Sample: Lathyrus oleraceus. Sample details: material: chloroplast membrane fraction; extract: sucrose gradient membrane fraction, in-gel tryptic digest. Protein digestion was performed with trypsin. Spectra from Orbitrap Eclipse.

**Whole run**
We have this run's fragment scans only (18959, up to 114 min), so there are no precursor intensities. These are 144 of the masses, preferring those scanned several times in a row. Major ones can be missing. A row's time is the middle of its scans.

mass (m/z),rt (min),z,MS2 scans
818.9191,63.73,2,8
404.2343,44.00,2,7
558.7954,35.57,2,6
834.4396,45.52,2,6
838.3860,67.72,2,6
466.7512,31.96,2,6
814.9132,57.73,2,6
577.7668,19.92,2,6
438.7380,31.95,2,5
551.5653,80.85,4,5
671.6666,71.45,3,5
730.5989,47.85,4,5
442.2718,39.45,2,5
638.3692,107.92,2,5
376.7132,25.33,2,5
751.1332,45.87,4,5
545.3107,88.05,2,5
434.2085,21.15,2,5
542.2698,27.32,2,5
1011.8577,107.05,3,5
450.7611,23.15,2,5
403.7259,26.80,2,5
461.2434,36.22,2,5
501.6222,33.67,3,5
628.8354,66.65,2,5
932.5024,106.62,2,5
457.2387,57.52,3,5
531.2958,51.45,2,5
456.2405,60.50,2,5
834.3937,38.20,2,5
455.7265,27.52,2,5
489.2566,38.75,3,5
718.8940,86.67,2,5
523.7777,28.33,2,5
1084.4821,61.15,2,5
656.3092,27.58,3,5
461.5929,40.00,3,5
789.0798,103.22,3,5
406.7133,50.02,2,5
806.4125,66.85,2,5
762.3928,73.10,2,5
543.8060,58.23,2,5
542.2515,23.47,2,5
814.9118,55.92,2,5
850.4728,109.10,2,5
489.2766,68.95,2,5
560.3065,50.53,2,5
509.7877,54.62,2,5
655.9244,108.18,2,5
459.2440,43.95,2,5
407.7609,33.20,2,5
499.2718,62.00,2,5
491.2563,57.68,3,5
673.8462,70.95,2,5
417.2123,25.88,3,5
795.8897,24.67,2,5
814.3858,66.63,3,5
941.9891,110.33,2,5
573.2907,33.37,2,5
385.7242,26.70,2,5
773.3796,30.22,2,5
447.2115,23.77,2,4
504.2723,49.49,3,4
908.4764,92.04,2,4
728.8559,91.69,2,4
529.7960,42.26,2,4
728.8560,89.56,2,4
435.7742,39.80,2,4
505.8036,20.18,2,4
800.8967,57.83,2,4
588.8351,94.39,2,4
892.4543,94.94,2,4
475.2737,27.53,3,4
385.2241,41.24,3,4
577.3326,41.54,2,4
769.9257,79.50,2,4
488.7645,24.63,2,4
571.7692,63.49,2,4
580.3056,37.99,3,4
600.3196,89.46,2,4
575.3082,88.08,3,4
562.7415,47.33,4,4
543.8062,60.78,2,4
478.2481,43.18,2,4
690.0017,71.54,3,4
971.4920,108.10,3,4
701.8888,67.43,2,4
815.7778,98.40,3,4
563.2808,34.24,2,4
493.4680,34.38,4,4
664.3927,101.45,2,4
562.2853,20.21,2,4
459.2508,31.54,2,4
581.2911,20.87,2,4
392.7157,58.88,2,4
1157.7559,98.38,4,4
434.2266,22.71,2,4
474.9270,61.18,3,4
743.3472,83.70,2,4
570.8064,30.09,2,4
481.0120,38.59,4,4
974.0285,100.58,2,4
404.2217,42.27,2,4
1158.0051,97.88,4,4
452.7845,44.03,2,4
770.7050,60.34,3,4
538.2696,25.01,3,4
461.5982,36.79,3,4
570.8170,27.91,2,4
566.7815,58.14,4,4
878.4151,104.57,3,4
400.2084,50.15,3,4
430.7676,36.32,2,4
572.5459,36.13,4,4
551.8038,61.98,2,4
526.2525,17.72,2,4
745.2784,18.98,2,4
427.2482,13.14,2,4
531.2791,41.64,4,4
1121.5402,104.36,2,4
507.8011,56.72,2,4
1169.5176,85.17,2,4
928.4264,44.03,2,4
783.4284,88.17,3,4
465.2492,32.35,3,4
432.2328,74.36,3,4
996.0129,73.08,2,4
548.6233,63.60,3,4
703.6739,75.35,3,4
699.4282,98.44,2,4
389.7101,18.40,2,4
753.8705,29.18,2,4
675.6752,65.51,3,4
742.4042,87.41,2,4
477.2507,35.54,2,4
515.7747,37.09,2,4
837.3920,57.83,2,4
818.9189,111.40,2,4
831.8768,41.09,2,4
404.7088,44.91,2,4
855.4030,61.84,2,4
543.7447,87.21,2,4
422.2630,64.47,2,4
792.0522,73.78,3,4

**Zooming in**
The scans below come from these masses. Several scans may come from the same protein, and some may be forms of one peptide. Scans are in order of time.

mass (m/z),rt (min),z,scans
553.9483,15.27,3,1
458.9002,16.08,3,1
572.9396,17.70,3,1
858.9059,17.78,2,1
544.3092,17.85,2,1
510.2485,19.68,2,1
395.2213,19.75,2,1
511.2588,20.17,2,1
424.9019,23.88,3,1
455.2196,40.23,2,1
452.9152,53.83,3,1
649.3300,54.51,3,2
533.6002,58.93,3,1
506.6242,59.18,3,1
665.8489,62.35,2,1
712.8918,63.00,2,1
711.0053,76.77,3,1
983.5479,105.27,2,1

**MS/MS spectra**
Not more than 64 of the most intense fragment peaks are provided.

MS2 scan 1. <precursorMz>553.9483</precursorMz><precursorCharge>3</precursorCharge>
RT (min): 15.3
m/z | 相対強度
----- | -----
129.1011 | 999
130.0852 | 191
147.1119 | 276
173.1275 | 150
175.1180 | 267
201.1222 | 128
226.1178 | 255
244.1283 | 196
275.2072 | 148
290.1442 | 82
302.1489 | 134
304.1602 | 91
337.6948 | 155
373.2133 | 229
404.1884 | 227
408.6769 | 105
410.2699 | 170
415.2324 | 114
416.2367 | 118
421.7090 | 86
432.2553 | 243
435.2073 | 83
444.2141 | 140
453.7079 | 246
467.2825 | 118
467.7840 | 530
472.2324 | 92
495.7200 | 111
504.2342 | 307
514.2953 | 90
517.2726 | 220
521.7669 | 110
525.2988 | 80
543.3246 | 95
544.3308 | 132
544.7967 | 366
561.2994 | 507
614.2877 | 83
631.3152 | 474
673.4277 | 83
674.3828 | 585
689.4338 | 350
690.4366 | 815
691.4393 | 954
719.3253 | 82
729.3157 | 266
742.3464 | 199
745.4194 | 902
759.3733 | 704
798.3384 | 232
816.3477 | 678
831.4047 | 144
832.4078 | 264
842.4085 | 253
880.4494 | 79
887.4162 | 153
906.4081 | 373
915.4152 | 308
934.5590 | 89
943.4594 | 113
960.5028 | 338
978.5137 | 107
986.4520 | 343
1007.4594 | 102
Peak annotations: {"175.12": "y1 +R", "304.16": "y2 +E", "432.26": "y3 +K", "561.30": "y4 +E", "674.38": "y5 +L", "337.69": "y5^2", "745.42": "y6 +A", "373.21": "y6^2", "614.29": "b5", "729.32": "b6 +D", "816.35": "b7 +S", "408.68": "b7^2", "915.42": "b8 +V", "986.45": "b9 +A", "415.23": "y3-NH3", "798.34": "b7-H2O", "887.42": "a8"}
Shortlist: {"AQREEDSVALEKER": "firm, 99%"}

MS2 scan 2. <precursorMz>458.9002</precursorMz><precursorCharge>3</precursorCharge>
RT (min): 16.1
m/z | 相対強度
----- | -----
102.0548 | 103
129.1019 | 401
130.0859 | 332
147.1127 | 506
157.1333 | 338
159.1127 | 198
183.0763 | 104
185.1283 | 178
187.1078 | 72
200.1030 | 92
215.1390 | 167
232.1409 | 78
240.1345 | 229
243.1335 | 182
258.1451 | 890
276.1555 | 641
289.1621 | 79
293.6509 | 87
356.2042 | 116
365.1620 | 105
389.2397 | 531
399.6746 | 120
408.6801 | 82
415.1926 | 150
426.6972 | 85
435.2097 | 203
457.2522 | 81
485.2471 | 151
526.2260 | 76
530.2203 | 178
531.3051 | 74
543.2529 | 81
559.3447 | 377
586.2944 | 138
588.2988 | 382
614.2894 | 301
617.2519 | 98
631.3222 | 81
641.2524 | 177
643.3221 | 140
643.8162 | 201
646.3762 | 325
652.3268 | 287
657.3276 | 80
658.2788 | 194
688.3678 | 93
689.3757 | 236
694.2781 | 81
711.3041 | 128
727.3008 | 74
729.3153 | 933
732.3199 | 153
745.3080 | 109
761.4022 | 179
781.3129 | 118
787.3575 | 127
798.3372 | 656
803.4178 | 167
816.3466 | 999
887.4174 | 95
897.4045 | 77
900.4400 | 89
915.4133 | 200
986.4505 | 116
Against scan 1, the neutral mass is about 285.14 Da lighter. The peaks in common include scan 1's b5, b6, b7, b7^2, b8 and b9. Shifted by that mass: scan 1's y3 to 147.11 (y1 here), y4 to 276.16 (y2 here), y5 to 389.24 (y3 here).
Peak annotations: {"147.11": "y1 +K", "276.16": "y2 +E", "389.24": "y3 +L", "559.34": "y5 +VA", "646.38": "y6 +S", "761.40": "y7 +D", "588.30": "y10^2 +REE", "652.33": "y11^2 +Q", "200.10": "b2 +AQ", "356.20": "b3 +R", "485.25": "b4 +E", "614.29": "b5 +E", "729.32": "b6 +D", "365.16": "b6^2", "816.35": "b7 +S", "408.68": "b7^2", "915.41": "b8 +V", "986.45": "b9 +A", "129.10": "y1-H2O", "130.09": "y1-NH3", "258.15": "y2-H2O", "643.32": "y11-H2O^2", "643.82": "y11-NH3^2", "183.08": "b2-NH3", "711.30": "b6-H2O", "798.34": "b7-H2O", "399.67": "b7-H2O^2", "897.40": "b8-H2O", "457.25": "a4", "586.29": "a5", "887.42": "a8", "157.13": "internal-AL-CO", "159.11": "internal-SV-CO", "185.13": "internal-AL", "187.11": "internal-SV", "215.14": "internal-LE-CO", "243.13": "internal-LE", "415.19": "internal-REE", "530.22": "internal-REED", "543.25": "internal-QREE", "102.05": "immonium E"}
Shortlist: {"AQREEDSVALEK": "firm, 99%"}

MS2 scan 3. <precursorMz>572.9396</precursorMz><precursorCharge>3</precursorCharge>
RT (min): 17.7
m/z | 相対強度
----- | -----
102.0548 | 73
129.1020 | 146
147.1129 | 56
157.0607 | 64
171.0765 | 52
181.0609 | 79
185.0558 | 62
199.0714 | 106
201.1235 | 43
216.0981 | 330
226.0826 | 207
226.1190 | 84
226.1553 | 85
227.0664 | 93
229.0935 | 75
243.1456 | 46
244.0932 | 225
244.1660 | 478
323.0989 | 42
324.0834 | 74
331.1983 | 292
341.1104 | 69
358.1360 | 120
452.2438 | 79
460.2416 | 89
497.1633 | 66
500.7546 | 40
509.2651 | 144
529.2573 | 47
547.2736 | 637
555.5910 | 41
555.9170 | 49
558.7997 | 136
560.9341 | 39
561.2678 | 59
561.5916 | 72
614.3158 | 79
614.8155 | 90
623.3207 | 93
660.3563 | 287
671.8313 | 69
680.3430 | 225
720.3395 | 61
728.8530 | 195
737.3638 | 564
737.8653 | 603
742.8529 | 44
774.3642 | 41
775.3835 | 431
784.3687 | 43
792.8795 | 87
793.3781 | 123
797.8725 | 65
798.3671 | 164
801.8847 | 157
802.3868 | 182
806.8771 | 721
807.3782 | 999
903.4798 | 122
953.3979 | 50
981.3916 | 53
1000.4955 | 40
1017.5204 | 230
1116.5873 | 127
Peak annotations: {"147.11": "y1 +K", "244.17": "y2 +P", "331.20": "y3 +S", "460.24": "y4 +E", "547.27": "y5 +S", "660.36": "y6 +I", "775.38": "y7 +D", "903.48": "y8 +K", "452.24": "y8^2", "1017.52": "y9 +N", "509.27": "y9^2", "1116.59": "y10 +V", "558.80": "y10^2", "623.32": "y11^2 +E", "680.34": "y12^2 +N", "737.36": "y13^2 +N", "801.88": "y14^2 +E", "244.09": "b2 +NE", "358.14": "b3 +N", "129.10": "y1-H2O", "226.16": "y2-H2O", "529.26": "y5-H2O", "1000.50": "y9-NH3", "500.75": "y9-NH3^2", "614.32": "y11-H2O^2", "671.83": "y12-NH3^2", "728.85": "y13-NH3^2", "792.88": "y14-H2O^2", "793.38": "y14-NH3^2", "226.08": "b2-H2O", "227.07": "b2-NH3", "341.11": "b3-NH3", "216.10": "a2", "201.12": "internal-IS", "229.09": "internal-NN", "243.15": "internal-NK", "102.05": "immonium E", "614.82": "y11-H2O^2 isotope", "737.87": "y13^2 isotope", "802.39": "y14^2 isotope"}
Shortlist: {"NENNEVNKDISESPK": "firm, 99%"}

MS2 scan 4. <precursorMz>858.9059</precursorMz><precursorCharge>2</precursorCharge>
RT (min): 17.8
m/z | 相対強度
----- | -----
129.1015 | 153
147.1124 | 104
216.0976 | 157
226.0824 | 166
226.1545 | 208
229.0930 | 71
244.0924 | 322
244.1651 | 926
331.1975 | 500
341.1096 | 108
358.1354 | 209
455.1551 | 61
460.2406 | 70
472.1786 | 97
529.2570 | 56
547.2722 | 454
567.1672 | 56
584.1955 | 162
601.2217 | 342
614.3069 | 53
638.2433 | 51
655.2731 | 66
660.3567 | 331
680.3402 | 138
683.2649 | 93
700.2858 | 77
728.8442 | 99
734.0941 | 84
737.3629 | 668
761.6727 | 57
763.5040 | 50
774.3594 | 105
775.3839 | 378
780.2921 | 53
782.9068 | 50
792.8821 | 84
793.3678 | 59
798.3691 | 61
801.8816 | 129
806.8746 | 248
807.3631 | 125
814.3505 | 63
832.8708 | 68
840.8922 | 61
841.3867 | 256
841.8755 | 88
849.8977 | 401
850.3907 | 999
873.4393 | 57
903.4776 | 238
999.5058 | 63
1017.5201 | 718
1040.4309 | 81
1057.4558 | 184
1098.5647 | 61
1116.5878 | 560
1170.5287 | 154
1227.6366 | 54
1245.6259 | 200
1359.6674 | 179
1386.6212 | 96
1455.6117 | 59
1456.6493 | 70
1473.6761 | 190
The same neutral mass as scan 3, at another charge and at about the same time. The peaks in common include that scan's y6, y7, y8, y9, y10, y12^2, y13^2 and y14^2.
Peak annotations: {"147.11": "y1 +K", "244.17": "y2 +P", "331.20": "y3 +S", "460.24": "y4 +E", "547.27": "y5 +S", "660.36": "y6 +I", "775.38": "y7 +D", "903.48": "y8 +K", "1017.52": "y9 +N", "1116.59": "y10 +V", "1245.63": "y11 +E", "1359.67": "y12 +N", "680.34": "y12^2", "737.36": "y13^2 +N", "801.88": "y14^2 +E", "244.09": "b2 +NE", "358.14": "b3 +N", "472.18": "b4 +N", "601.22": "b5 +E", "700.29": "b6 +V", "1057.46": "b9 +NKD", "1170.53": "b10 +I", "1386.62": "b12 +SE", "129.10": "y1-H2O", "226.15": "y2-H2O", "529.26": "y5-H2O", "999.51": "y9-H2O", "614.31": "y11-H2O^2", "728.84": "y13-NH3^2", "792.88": "y14-H2O^2", "793.37": "y14-NH3^2", "226.08": "b2-H2O", "341.11": "b3-NH3", "455.16": "b4-NH3", "584.20": "b5-NH3", "683.26": "b6-NH3", "1040.43": "b9-NH3", "216.10": "a2", "849.90": "parent-H2O^2", "850.39": "parent-NH3^2", "229.09": "internal-NN"}
Shortlist: {"NENNEVNKDISESPK": "firm, 99%"}

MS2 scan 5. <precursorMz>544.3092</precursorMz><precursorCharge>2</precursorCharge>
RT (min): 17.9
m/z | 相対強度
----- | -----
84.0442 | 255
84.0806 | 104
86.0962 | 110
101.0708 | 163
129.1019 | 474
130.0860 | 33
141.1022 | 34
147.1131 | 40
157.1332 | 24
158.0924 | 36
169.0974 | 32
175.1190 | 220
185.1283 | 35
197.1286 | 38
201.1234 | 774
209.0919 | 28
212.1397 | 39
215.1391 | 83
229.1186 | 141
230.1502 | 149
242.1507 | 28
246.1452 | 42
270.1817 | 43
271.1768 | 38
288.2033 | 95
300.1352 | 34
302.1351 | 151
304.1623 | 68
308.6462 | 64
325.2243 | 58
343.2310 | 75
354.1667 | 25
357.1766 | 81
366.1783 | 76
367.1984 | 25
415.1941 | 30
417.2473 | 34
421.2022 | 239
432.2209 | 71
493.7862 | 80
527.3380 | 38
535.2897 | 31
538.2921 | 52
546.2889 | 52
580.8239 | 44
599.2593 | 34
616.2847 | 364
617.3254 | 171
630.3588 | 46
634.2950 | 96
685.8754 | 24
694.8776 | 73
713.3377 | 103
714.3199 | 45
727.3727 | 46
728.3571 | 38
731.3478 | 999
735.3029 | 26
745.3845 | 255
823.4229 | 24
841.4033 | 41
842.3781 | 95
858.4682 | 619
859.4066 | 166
Peak annotations: {"175.12": "y1 +R", "288.20": "y2 +L", "417.25": "y3 +E", "546.29": "y4 +E", "617.33": "y5 +A", "745.38": "y6 +Q", "858.47": "y7 +L", "493.79": "y8^2 +K", "230.15": "b2 +TK", "343.23": "b3 +L", "158.09": "y1-NH3", "271.18": "y2-NH3", "727.37": "y6-H2O", "728.36": "y6-NH3", "212.14": "b2-H2O", "325.22": "b3-H2O", "84.04": "immonium E-H2O", "84.08": "immonium K-NH3", "86.10": "immonium L/I", "101.07": "immonium Q"}
Shortlist: {"TKLQAEELR": "firm, 99%"}

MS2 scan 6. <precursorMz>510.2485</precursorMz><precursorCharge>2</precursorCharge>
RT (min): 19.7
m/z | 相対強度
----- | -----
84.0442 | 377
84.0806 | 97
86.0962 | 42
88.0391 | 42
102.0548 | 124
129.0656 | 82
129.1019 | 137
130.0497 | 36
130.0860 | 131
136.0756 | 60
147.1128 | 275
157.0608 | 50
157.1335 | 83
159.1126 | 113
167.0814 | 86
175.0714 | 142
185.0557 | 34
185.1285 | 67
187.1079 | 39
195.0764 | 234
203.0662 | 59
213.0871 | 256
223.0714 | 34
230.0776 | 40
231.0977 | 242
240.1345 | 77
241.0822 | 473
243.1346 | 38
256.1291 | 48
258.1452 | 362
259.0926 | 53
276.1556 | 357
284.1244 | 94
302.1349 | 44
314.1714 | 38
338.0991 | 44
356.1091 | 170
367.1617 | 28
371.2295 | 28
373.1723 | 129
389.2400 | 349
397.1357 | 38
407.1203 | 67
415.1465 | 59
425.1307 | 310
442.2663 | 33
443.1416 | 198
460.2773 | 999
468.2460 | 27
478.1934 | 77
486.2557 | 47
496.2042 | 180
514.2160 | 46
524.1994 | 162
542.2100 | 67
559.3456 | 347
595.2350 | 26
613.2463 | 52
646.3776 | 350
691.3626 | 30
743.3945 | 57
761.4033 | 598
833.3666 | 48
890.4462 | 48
Against scan 2, the neutral mass is about 355.20 Da lighter. Recurring here: scan 2's y1, y2, y3, y5, y6 and y7. Moved by the same mass: scan 2's b5 to 259.09 (b2 here).
Peak annotations: {"147.11": "y1 +K", "276.16": "y2 +E", "389.24": "y3 +L", "460.28": "y4 +A", "559.35": "y5 +V", "646.38": "y6 +S", "761.40": "y7 +D", "890.45": "y8 +E", "259.09": "b2 +EE", "129.10": "y1-H2O", "130.09": "y1-NH3", "258.15": "y2-H2O", "371.23": "y3-H2O", "442.27": "y4-H2O", "743.39": "y7-H2O", "241.08": "b2-H2O", "356.11": "b3-H2O", "443.14": "b4-H2O", "542.21": "b5-H2O", "613.25": "b6-H2O", "102.05": "a1", "231.10": "a2", "157.13": "internal-AL-CO", "159.11": "internal-SV-CO", "175.07": "internal-DS-CO", "185.06": "internal-DS-H2O", "185.13": "internal-AL", "187.11": "internal-SV", "203.07": "internal-DS", "243.13": "internal-LE", "284.12": "internal-DSV-H2O", "302.13": "internal-DSV", "314.17": "internal-ALE", "373.17": "internal-DSVA", "84.04": "immonium E-H2O", "84.08": "immonium K-NH3", "86.10": "immonium L/I", "88.04": "immonium D"}
Shortlist: {"EEDSVALEK": "firm, 99%"}

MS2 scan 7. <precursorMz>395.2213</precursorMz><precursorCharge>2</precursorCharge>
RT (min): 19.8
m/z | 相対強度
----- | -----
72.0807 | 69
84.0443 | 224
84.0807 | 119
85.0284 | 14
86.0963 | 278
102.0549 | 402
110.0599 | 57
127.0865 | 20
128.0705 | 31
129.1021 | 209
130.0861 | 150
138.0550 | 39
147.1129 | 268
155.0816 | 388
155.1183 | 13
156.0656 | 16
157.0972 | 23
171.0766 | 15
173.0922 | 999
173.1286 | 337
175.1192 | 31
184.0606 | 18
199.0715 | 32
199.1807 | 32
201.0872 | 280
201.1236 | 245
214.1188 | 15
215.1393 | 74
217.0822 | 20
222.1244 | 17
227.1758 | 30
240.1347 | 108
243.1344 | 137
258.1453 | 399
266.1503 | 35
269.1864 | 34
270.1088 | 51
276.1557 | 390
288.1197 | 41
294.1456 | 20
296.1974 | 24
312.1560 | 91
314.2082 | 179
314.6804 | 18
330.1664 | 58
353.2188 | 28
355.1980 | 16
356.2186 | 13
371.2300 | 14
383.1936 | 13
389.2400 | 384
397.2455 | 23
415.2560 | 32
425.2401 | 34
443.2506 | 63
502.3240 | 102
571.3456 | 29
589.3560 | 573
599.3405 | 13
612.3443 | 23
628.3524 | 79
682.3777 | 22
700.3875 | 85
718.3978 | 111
Peak annotations: {"147.11": "y1 +K", "276.16": "y2 +E", "389.24": "y3 +L", "502.32": "y4 +L", "589.36": "y5 +S", "718.40": "y6 +E", "201.09": "b2 +AE", "288.12": "b3 +S", "129.10": "y1-H2O", "130.09": "y1-NH3", "258.15": "y2-H2O", "371.23": "y3-H2O", "571.35": "y5-H2O", "700.39": "y6-H2O", "270.11": "b3-H2O", "383.19": "b4-H2O", "173.09": "a2", "173.13": "internal-SL-CO", "199.07": "internal-ES-H2O", "199.18": "internal-LL-CO", "201.12": "internal-SL", "215.14": "internal-LE-CO", "217.08": "internal-ES", "227.18": "internal-LL", "243.13": "internal-LE", "296.20": "internal-SLL-H2O", "312.16": "internal-ESL-H2O", "314.21": "internal-SLL", "330.17": "internal-ESL", "356.22": "internal-LLE", "443.25": "internal-ESLL", "84.04": "immonium E-H2O", "84.08": "immonium K-NH3", "86.10": "immonium L/I", "102.05": "immonium E"}
Shortlist: {"AESLLEK": "firm, 99%"}

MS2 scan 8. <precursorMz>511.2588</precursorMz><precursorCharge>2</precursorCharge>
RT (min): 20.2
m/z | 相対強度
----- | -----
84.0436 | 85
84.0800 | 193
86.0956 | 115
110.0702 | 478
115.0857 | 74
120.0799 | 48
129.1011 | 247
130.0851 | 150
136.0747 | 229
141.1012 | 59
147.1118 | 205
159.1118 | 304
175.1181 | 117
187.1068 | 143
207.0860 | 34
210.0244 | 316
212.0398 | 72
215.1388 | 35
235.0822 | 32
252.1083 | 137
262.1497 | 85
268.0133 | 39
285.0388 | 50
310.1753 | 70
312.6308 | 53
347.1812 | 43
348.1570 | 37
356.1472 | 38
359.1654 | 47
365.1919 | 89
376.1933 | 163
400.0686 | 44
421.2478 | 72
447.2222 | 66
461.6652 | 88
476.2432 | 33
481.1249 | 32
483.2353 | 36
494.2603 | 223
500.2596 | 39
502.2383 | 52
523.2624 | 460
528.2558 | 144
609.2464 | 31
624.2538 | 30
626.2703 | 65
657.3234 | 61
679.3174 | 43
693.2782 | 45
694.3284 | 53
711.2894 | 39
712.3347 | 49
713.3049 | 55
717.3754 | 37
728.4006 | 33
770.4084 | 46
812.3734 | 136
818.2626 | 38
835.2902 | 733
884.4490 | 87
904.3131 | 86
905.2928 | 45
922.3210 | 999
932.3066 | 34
Peak annotations: {"147.11": "y1 +K", "310.18": "y2 +Y", "494.26": "y4 +PS", "657.32": "y5 +Y", "770.41": "y6 +L", "884.45": "y7 +N", "252.11": "b2 +HN", "365.19": "b3 +L", "528.26": "b4 +Y", "712.33": "b6 +PS", "129.10": "y1-H2O", "130.09": "y1-NH3", "235.08": "b2-NH3", "347.18": "b3-H2O", "694.33": "b6-H2O", "348.16": "b6-NH3^2", "500.26": "a4", "84.08": "immonium K-NH3", "86.10": "immonium L/I", "110.07": "immonium H", "136.07": "immonium Y"}
Shortlist: {"HNLYPSYK": "firm, 99%"}

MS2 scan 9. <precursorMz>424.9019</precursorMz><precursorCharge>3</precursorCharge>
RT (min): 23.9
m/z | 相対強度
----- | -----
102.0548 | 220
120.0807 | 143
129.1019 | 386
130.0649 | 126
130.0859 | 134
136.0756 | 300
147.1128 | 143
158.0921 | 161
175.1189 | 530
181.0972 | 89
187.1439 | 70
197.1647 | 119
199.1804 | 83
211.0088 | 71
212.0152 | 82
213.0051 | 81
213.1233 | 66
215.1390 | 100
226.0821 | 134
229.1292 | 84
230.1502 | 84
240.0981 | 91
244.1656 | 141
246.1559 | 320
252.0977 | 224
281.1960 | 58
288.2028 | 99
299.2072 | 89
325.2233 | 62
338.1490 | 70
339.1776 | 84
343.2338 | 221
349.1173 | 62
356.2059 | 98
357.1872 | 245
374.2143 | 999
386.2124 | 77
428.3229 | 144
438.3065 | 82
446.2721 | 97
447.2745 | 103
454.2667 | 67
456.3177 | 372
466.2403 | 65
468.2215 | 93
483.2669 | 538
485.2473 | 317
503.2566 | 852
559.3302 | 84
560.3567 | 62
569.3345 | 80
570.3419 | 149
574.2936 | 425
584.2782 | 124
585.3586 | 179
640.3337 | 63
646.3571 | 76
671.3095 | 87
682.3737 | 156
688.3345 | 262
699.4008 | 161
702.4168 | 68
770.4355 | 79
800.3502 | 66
Peak annotations: {"175.12": "y1 +R", "246.16": "y2 +A", "374.21": "y3 +Q", "503.26": "y4 +E", "574.29": "y5 +A", "688.33": "y6 +N", "230.15": "b2 +KT", "343.23": "b3 +L", "456.32": "b4 +I", "585.36": "b5 +E", "699.40": "b6 +N", "770.44": "b7 +A", "158.09": "y1-NH3", "229.13": "y2-NH3", "356.21": "y3-H2O", "357.19": "y3-NH3", "485.25": "y4-H2O", "671.31": "y6-NH3", "800.35": "y7-NH3", "213.12": "b2-NH3", "325.22": "b3-H2O", "438.31": "b4-H2O", "682.37": "b6-NH3", "428.32": "a4", "187.14": "internal-TL-CO", "215.14": "internal-TL", "102.05": "immonium E"}
Shortlist: {"KTLIENAEQAR": "firm, 99%"}

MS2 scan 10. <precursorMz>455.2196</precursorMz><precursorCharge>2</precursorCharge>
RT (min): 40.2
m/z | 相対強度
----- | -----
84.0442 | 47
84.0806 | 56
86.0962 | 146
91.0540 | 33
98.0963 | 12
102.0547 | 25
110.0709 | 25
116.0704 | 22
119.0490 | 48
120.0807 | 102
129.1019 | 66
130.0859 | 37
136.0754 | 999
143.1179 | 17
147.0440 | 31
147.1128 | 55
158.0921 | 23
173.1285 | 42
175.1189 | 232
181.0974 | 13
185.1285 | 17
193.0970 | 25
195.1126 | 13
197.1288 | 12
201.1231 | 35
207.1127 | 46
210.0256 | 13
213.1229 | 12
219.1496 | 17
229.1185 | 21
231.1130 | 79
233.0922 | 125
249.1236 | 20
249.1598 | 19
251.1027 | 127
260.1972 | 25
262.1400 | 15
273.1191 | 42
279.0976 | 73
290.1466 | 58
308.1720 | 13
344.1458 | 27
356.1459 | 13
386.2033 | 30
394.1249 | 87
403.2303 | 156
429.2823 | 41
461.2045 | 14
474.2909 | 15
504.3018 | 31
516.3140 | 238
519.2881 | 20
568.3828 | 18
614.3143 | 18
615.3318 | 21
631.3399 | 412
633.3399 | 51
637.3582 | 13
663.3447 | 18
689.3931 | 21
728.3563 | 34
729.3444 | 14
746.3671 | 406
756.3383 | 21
Peak annotations: {"175.12": "y1 +R", "290.15": "y2 +D", "403.23": "y3 +L", "516.31": "y4 +L", "631.34": "y5 +D", "746.37": "y6 +N[Deamidated]", "279.10": "b2 +YN[Deamidated]", "394.12": "b3 +D", "158.09": "y1-NH3", "273.12": "y2-NH3", "386.20": "y3-NH3", "614.31": "y5-NH3", "728.36": "y6-H2O", "729.34": "y6-NH3", "251.10": "a2", "201.12": "internal-DL-CO", "229.12": "internal-DL", "344.15": "internal-N[Deamidated]DL", "86.10": "immonium L/I", "136.08": "immonium Y"}
Shortlist: {"YN[Deamidated]DLLDR": "firm, 99%"}

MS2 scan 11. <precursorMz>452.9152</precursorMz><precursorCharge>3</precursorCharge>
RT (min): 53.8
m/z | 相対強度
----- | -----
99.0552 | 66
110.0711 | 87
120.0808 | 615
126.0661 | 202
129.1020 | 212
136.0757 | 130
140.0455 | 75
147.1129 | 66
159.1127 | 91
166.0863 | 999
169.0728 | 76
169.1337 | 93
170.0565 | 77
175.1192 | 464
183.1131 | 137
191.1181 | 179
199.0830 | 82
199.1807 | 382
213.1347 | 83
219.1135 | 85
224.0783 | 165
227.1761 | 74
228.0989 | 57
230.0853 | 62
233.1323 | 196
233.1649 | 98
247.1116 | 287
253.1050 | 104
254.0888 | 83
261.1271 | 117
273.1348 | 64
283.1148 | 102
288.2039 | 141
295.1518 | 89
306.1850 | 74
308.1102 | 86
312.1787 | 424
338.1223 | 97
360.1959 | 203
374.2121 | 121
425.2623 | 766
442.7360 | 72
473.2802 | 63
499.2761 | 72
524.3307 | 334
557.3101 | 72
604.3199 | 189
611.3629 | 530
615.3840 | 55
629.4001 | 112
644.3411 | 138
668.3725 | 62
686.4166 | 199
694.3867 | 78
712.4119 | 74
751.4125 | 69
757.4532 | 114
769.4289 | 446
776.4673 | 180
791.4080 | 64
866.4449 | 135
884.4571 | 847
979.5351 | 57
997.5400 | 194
Peak annotations: {"175.12": "y1 +R", "312.18": "y2 +H", "425.26": "y3 +I", "213.13": "y3^2", "524.33": "y4 +V", "611.36": "y5 +S", "306.19": "y5^2", "712.41": "y6 +T", "769.43": "y7 +G", "884.46": "y8 +D", "442.74": "y8^2", "997.54": "y9 +I", "499.28": "y9^2", "247.11": "b2 +VM[Oxidation]", "360.20": "b3 +L", "473.28": "b4 +I", "295.15": "y2-NH3", "866.44": "y8-H2O", "979.54": "y9-H2O", "183.11": "b2-CH4SO", "219.11": "a2", "199.18": "internal-LI-CO", "227.18": "internal-LI", "233.13": "internal-M[Oxidation]L-CO", "261.13": "internal-M[Oxidation]L", "374.21": "internal-M[Oxidation]LI", "110.07": "immonium H"}
Shortlist: {"VM[Oxidation]LIDGTSVIHR": "firm, 99%"}

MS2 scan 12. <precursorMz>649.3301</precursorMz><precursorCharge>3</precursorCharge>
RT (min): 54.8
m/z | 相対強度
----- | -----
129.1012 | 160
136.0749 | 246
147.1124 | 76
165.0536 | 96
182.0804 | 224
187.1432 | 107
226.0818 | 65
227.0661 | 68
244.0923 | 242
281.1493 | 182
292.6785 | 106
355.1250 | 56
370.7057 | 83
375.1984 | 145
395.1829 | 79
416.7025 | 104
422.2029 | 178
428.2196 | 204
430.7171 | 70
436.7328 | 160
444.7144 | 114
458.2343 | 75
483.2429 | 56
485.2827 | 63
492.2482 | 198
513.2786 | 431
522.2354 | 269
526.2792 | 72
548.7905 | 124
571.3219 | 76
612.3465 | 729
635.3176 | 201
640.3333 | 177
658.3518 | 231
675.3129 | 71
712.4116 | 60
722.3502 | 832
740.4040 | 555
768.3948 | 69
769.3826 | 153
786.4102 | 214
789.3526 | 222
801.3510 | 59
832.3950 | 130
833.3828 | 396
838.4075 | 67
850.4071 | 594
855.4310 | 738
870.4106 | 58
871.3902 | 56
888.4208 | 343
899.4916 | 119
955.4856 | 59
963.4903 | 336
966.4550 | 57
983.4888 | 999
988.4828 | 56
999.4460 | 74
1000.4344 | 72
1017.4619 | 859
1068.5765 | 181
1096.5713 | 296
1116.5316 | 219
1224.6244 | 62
Peak annotations: {"147.11": "y1 +K", "375.20": "y3 +NN", "522.24": "y4 +M[Oxidation]", "635.32": "y5 +L", "722.35": "y6 +S", "850.41": "y7 +Q", "963.49": "y8 +L", "513.28": "b4", "612.35": "b5 +V", "740.40": "b6 +Q", "370.71": "b6^2", "855.43": "b7 +D", "428.22": "b7^2", "983.49": "b8 +Q", "492.25": "b8^2", "1096.57": "b9 +L", "548.79": "b9^2", "1224.62": "b10 +Q", "129.10": "y1-H2O", "458.23": "y4-CH4SO", "571.32": "y5-CH4SO", "658.35": "y6-CH4SO", "786.41": "y7-CH4SO", "832.40": "y7-H2O", "833.38": "y7-NH3", "416.70": "y7-H2O^2", "899.49": "y8-CH4SO", "838.41": "b7-NH3", "966.46": "b8-NH3", "483.24": "b8-H2O^2", "485.28": "a4", "712.41": "a6", "1068.58": "a9", "226.08": "internal-NE-H2O", "244.09": "internal-NE"}
Shortlist: {"LRNEVQDQLQSLM[Oxidation]NNK": "firm, 99%"}

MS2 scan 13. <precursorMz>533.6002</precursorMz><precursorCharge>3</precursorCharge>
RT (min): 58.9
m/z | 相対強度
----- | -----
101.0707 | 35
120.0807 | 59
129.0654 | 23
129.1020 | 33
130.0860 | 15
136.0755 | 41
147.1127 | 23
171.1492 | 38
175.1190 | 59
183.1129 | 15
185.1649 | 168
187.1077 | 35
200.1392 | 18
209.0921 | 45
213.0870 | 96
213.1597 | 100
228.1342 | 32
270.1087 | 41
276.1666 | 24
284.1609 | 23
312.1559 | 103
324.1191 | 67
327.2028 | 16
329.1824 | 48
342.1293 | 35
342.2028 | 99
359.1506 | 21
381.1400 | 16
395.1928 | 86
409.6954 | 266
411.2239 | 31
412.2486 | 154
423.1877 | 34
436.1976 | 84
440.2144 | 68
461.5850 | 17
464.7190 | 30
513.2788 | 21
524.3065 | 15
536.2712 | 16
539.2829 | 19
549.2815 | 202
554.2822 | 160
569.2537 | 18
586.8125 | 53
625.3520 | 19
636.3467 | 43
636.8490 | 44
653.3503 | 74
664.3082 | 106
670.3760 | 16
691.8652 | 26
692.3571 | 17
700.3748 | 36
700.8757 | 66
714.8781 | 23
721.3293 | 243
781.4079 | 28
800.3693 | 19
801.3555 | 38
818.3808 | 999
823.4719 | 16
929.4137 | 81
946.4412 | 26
Peak annotations: {"175.12": "y1 +R", "276.17": "y2 +T", "436.20": "y3 +C[Carbamidomethyl]", "549.28": "y4 +L", "664.31": "y5 +D", "721.33": "y6 +G", "818.38": "y7 +P", "409.70": "y7^2", "946.44": "y8 +Q", "213.16": "b2 +VI", "342.20": "b3 +E", "554.28": "b5 +PD", "653.35": "b6 +V", "781.41": "b7 +Q", "800.37": "y7-H2O", "801.36": "y7-NH3", "929.41": "y8-NH3", "464.72": "y8-H2O^2", "536.27": "b5-H2O", "185.16": "a2", "625.35": "a6", "200.14": "internal-VQ-CO", "213.09": "internal-PD", "228.13": "internal-VQ", "270.11": "internal-PGD", "312.16": "internal-PDV", "324.12": "internal-EPD-H2O", "342.13": "internal-EPD", "440.21": "internal-PDVQ", "101.07": "immonium Q"}
Shortlist: {"VIEPDVQPGDLC[Carbamidomethyl]TR": "firm, 99%"}

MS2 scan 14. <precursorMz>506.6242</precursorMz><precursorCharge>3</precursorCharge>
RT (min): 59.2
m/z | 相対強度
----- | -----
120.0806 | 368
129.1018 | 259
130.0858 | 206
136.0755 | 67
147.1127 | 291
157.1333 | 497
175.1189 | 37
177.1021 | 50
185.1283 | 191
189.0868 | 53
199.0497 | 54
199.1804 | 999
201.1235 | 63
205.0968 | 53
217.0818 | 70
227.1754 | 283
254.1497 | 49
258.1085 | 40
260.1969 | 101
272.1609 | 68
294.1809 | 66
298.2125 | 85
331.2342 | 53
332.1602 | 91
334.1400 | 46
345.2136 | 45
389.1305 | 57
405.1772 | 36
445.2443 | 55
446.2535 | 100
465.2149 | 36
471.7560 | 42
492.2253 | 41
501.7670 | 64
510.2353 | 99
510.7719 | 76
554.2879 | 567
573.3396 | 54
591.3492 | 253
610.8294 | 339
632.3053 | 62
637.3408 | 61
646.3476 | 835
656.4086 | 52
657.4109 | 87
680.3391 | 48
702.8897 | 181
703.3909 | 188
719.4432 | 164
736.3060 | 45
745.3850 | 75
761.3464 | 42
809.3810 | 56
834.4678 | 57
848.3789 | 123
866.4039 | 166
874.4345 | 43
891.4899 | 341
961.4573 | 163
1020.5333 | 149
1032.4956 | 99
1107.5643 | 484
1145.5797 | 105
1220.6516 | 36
Peak annotations: {"147.11": "y1 +K", "260.20": "y2 +I", "331.23": "y3 +A", "591.35": "y5 +PY", "719.44": "y6 +K", "834.47": "y7 +D", "891.49": "y8 +G", "446.25": "y8^2", "1020.53": "y9 +E", "510.77": "y9^2", "1107.56": "y10 +S", "554.29": "y10^2", "1220.65": "y11 +L", "610.83": "y11^2", "646.35": "y12^2 +A", "702.89": "y13^2 +L", "227.18": "b2 +LL", "298.21": "b3 +A", "129.10": "y1-H2O", "130.09": "y1-NH3", "501.77": "y9-H2O^2", "637.34": "y12-H2O^2", "199.18": "a2", "157.13": "internal-LA-CO", "185.13": "internal-LA", "189.09": "internal-SE-CO", "201.12": "internal-LS", "217.08": "internal-SE", "254.15": "internal-ALS-H2O", "272.16": "internal-ALS", "332.16": "internal-PYA", "389.13": "internal-SEGD", "445.24": "internal-PYAI", "136.08": "immonium Y", "703.39": "y13^2 isotope"}
Shortlist: {"LLALSEGDKPYAIK": "firm, 99%"}

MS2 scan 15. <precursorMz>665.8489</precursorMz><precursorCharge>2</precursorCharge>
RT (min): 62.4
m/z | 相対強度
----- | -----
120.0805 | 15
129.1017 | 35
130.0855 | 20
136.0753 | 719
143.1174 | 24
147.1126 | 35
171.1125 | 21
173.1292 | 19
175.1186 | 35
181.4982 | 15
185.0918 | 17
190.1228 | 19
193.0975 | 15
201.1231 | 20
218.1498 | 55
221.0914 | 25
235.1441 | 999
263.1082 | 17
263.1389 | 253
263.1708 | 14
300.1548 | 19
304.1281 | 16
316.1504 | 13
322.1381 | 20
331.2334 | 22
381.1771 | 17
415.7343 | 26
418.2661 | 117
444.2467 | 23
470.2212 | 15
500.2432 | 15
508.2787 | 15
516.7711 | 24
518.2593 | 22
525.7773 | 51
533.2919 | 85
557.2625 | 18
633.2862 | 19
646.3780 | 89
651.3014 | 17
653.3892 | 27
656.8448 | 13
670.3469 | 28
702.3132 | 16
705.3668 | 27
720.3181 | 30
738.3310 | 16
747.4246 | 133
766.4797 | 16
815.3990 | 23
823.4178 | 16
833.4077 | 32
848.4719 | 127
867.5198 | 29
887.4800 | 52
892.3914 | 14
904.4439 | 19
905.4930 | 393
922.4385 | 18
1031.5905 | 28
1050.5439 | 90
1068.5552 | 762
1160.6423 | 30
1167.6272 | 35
Peak annotations: {"147.11": "y1 +K", "218.15": "y2 +A", "331.23": "y3 +I", "418.27": "y4 +S", "533.29": "y5 +D", "646.38": "y6 +L", "747.42": "y7 +T", "848.47": "y8 +T", "905.49": "y9 +G", "1068.56": "y10 +Y", "1167.63": "y11 +V", "263.14": "b2 +YV", "129.10": "y1-H2O", "130.09": "y1-NH3", "201.12": "y2-NH3", "415.73": "y8-H2O^2", "887.48": "y9-H2O", "444.25": "y9-H2O^2", "1050.54": "y10-H2O", "525.78": "y10-H2O^2", "235.14": "a2", "656.84": "parent-H2O^2", "193.10": "internal-YG-CO", "221.09": "internal-YG", "304.13": "internal-YGT-H2O", "316.15": "internal-LDS", "322.14": "internal-YGT", "136.08": "immonium Y"}
Shortlist: {"YVYGTTLDSIAK": "firm, 99%"}

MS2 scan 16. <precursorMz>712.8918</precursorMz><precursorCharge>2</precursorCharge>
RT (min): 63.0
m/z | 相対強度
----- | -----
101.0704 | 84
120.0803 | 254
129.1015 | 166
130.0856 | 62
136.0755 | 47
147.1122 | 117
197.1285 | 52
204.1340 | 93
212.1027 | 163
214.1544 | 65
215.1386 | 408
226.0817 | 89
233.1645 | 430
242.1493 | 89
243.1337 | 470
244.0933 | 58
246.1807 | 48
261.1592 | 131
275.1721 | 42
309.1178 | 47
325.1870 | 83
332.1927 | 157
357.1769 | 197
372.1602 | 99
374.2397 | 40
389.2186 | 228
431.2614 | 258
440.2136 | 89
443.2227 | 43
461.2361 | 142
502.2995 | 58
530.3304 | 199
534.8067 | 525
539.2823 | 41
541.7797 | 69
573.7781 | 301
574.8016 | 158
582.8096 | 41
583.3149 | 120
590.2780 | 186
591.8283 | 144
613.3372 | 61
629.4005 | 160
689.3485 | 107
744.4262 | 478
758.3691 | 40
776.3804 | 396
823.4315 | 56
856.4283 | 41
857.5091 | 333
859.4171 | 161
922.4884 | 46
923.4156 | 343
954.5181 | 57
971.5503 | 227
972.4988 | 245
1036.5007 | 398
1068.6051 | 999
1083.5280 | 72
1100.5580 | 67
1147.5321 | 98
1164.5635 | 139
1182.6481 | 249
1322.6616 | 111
Peak annotations: {"147.11": "y1 +K", "246.18": "y2 +V", "374.24": "y4 +GA", "431.26": "y5 +G", "530.33": "y6 +V", "629.40": "y7 +V", "744.43": "y8 +D", "857.51": "y9 +L", "971.55": "y10 +N", "1068.61": "y11 +P", "534.81": "y11^2", "1182.65": "y12 +N", "591.83": "y12^2", "243.13": "b2 +LE", "357.18": "b3 +N", "129.10": "y1-H2O", "130.09": "y1-NH3", "954.52": "y10-NH3", "583.31": "y12-NH3^2", "215.14": "a2", "212.10": "internal-NP", "226.08": "internal-EN-H2O", "244.09": "internal-EN", "325.19": "internal-PNL", "440.21": "internal-PNLD", "539.28": "internal-PNLDV"}
Shortlist: {"LENPNLDVVGGAVK": "firm, 99%"}
Likely also present: FLQLM[Oxidation]SVEEGAGK, charge 2, m/z 712.86; its peaks: y2 204.13, b2 261.16, y3 275.17, y4 332.19, b3 389.22, y5 461.24, b4 502.30, y6 590.28, y7 689.35, y8 776.38, y9 923.42, y10 1036.50, y11 1164.56

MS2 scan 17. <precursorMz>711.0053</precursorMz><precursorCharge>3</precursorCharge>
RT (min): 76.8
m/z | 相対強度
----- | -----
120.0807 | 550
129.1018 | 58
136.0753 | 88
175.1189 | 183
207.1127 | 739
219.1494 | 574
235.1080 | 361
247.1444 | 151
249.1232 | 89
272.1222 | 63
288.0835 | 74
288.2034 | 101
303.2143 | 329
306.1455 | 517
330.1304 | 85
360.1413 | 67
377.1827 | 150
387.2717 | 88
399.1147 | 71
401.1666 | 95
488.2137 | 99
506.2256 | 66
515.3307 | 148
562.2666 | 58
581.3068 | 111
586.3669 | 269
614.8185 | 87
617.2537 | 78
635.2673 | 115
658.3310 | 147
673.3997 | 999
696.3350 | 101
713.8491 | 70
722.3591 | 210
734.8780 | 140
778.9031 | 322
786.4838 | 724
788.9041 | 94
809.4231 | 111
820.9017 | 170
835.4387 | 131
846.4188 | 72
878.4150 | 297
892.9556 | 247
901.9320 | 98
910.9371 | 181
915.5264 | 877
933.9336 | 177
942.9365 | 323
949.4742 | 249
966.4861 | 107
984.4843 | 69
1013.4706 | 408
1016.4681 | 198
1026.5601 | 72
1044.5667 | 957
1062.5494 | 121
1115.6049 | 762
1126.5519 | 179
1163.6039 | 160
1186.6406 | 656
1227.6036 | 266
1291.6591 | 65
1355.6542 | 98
Peak annotations: {"175.12": "y1 +R", "303.21": "y2 +K", "581.31": "y4 +YD", "696.34": "y5 +D", "809.42": "y6 +L", "1013.47": "y8 +GM[Oxidation]", "1126.55": "y9 +L", "1227.60": "y10 +T", "1355.65": "y11 +Q", "734.88": "y12^2 +L", "820.90": "y14^2 +GD", "878.42": "y15^2 +D", "942.94": "y16^2 +E", "1016.47": "y17^2 +F", "247.14": "b2 +VF", "949.47": "y8-CH4SO", "1163.60": "y10-CH4SO", "1291.66": "y11-CH4SO", "788.90": "y14-CH4SO^2", "846.42": "y15-CH4SO^2", "910.94": "y16-CH4SO^2", "933.93": "y16-H2O^2", "219.15": "a2", "288.08": "internal-DGD", "401.17": "internal-DGDL", "120.08": "immonium F", "136.08": "immonium Y"}
Shortlist: {"VFEDGDLQTLGM[Oxidation]LDYDKR": "firm, 99%"}
Likely also present: SFAAEEISAQVLR, charge 2, m/z 710.88; its peaks: b2 235.11, y2 288.20, b3 306.15, b4 377.18, y3 387.27, b5 506.23, y4 515.33, y5 586.37, b6 635.27, y6 673.40, y7 786.48, y8 915.53, y9 1044.57, y10 1115.60, y11 1186.64

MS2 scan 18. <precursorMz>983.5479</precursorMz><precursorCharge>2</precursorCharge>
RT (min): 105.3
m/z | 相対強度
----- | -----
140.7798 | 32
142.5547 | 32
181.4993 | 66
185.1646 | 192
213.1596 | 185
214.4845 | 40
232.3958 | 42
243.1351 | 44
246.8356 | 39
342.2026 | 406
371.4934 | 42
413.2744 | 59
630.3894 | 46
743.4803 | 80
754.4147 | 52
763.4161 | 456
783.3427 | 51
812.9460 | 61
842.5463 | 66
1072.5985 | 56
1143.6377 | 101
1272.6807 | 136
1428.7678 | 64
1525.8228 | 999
Peak annotations: {"630.39": "y6", "743.48": "y7 +I", "842.55": "y8 +V", "1072.60": "y10 +DD", "1143.64": "y11 +A", "1272.68": "y12 +E", "1428.77": "y14 +GV", "1525.82": "y15 +P", "763.42": "y15^2", "812.95": "y16^2 +V", "213.16": "b2 +VI", "342.20": "b3 +E", "754.41": "y15-H2O^2", "185.16": "a2", "243.14": "internal-IE"}
Shortlist: {"VIEVPGVEADDVIGTLALR": "firm, 99%"}

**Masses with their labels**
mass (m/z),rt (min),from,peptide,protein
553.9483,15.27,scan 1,AQREEDSVALEKER,SLH domain-containing protein (A0A9D5BIE7)
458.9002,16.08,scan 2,AQREEDSVALEK,SLH domain-containing protein (A0A9D5BIE7)
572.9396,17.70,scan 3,NENNEVNKDISESPK,SLH domain-containing protein (A0A9D5BIE7)
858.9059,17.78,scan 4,NENNEVNKDISESPK,SLH domain-containing protein (A0A9D5BIE7)
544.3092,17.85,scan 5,TKLQAEELR,SLH domain-containing protein (A0A9D5BIE7)
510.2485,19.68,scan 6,EEDSVALEK,SLH domain-containing protein (A0A9D5BIE7)
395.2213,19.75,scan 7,AESLLEK,SLH domain-containing protein (A0A9D5BIE7)
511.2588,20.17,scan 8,HNLYPSYK,5'-3' exonuclease domain-containing protein (A0A9D4ZYI5)
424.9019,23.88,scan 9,KTLIENAEQAR,5'-3' exonuclease domain-containing protein (A0A9D4ZYI5)
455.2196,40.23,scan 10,YN[Deamidated]DLLDR,psaA
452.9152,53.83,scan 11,VM[Oxidation]LIDGTSVIHR,5'-3' exonuclease domain-containing protein (A0A9D4ZYI5)
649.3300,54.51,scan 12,LRNEVQDQLQSLM[Oxidation]NNK,SLH domain-containing protein (A0A9D5BIE7)
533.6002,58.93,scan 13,VIEPDVQPGDLC[Carbamidomethyl]TR,SLH domain-containing protein (A0A9D5BIE7)
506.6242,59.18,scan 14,LLALSEGDKPYAIK,CCD1
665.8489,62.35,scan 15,YVYGTTLDSIAK,CCD1
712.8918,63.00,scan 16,LENPNLDVVGGAVK,CCD1
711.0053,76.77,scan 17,VFEDGDLQTLGM[Oxidation]LDYDKR,CCD1
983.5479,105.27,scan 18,VIEVPGVEADDVIGTLALR,5'-3' exonuclease domain-containing protein (A0A9D4ZYI5)

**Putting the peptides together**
- Scans 1, 2, 3, 4, 5, 6, 7, 12 and 13: 8 peptides of SLH domain-containing protein (KIW84_012805, A0A9D5BIE7). These scans cover residues 413-427, 476-489, 731-744, 757-772, 879-885 and 922-930 of its 983 residues.
- Scans 8, 9, 11 and 18: 4 peptides of 5'-3' exonuclease domain-containing protein (KIW84_073122, A0A9D4ZYI5). These scans cover residues 114-125, 201-208, 236-254 and 363-373 of its 442 residues.
- Scans 14, 15, 16 and 17: 4 peptides of Carotenoid 9,10(9',10')-cleavage dioxygenase 1 (CCD1, Q8LP17). These scans cover residues 183-214, 354-367 and 415-426 of its 541 residues.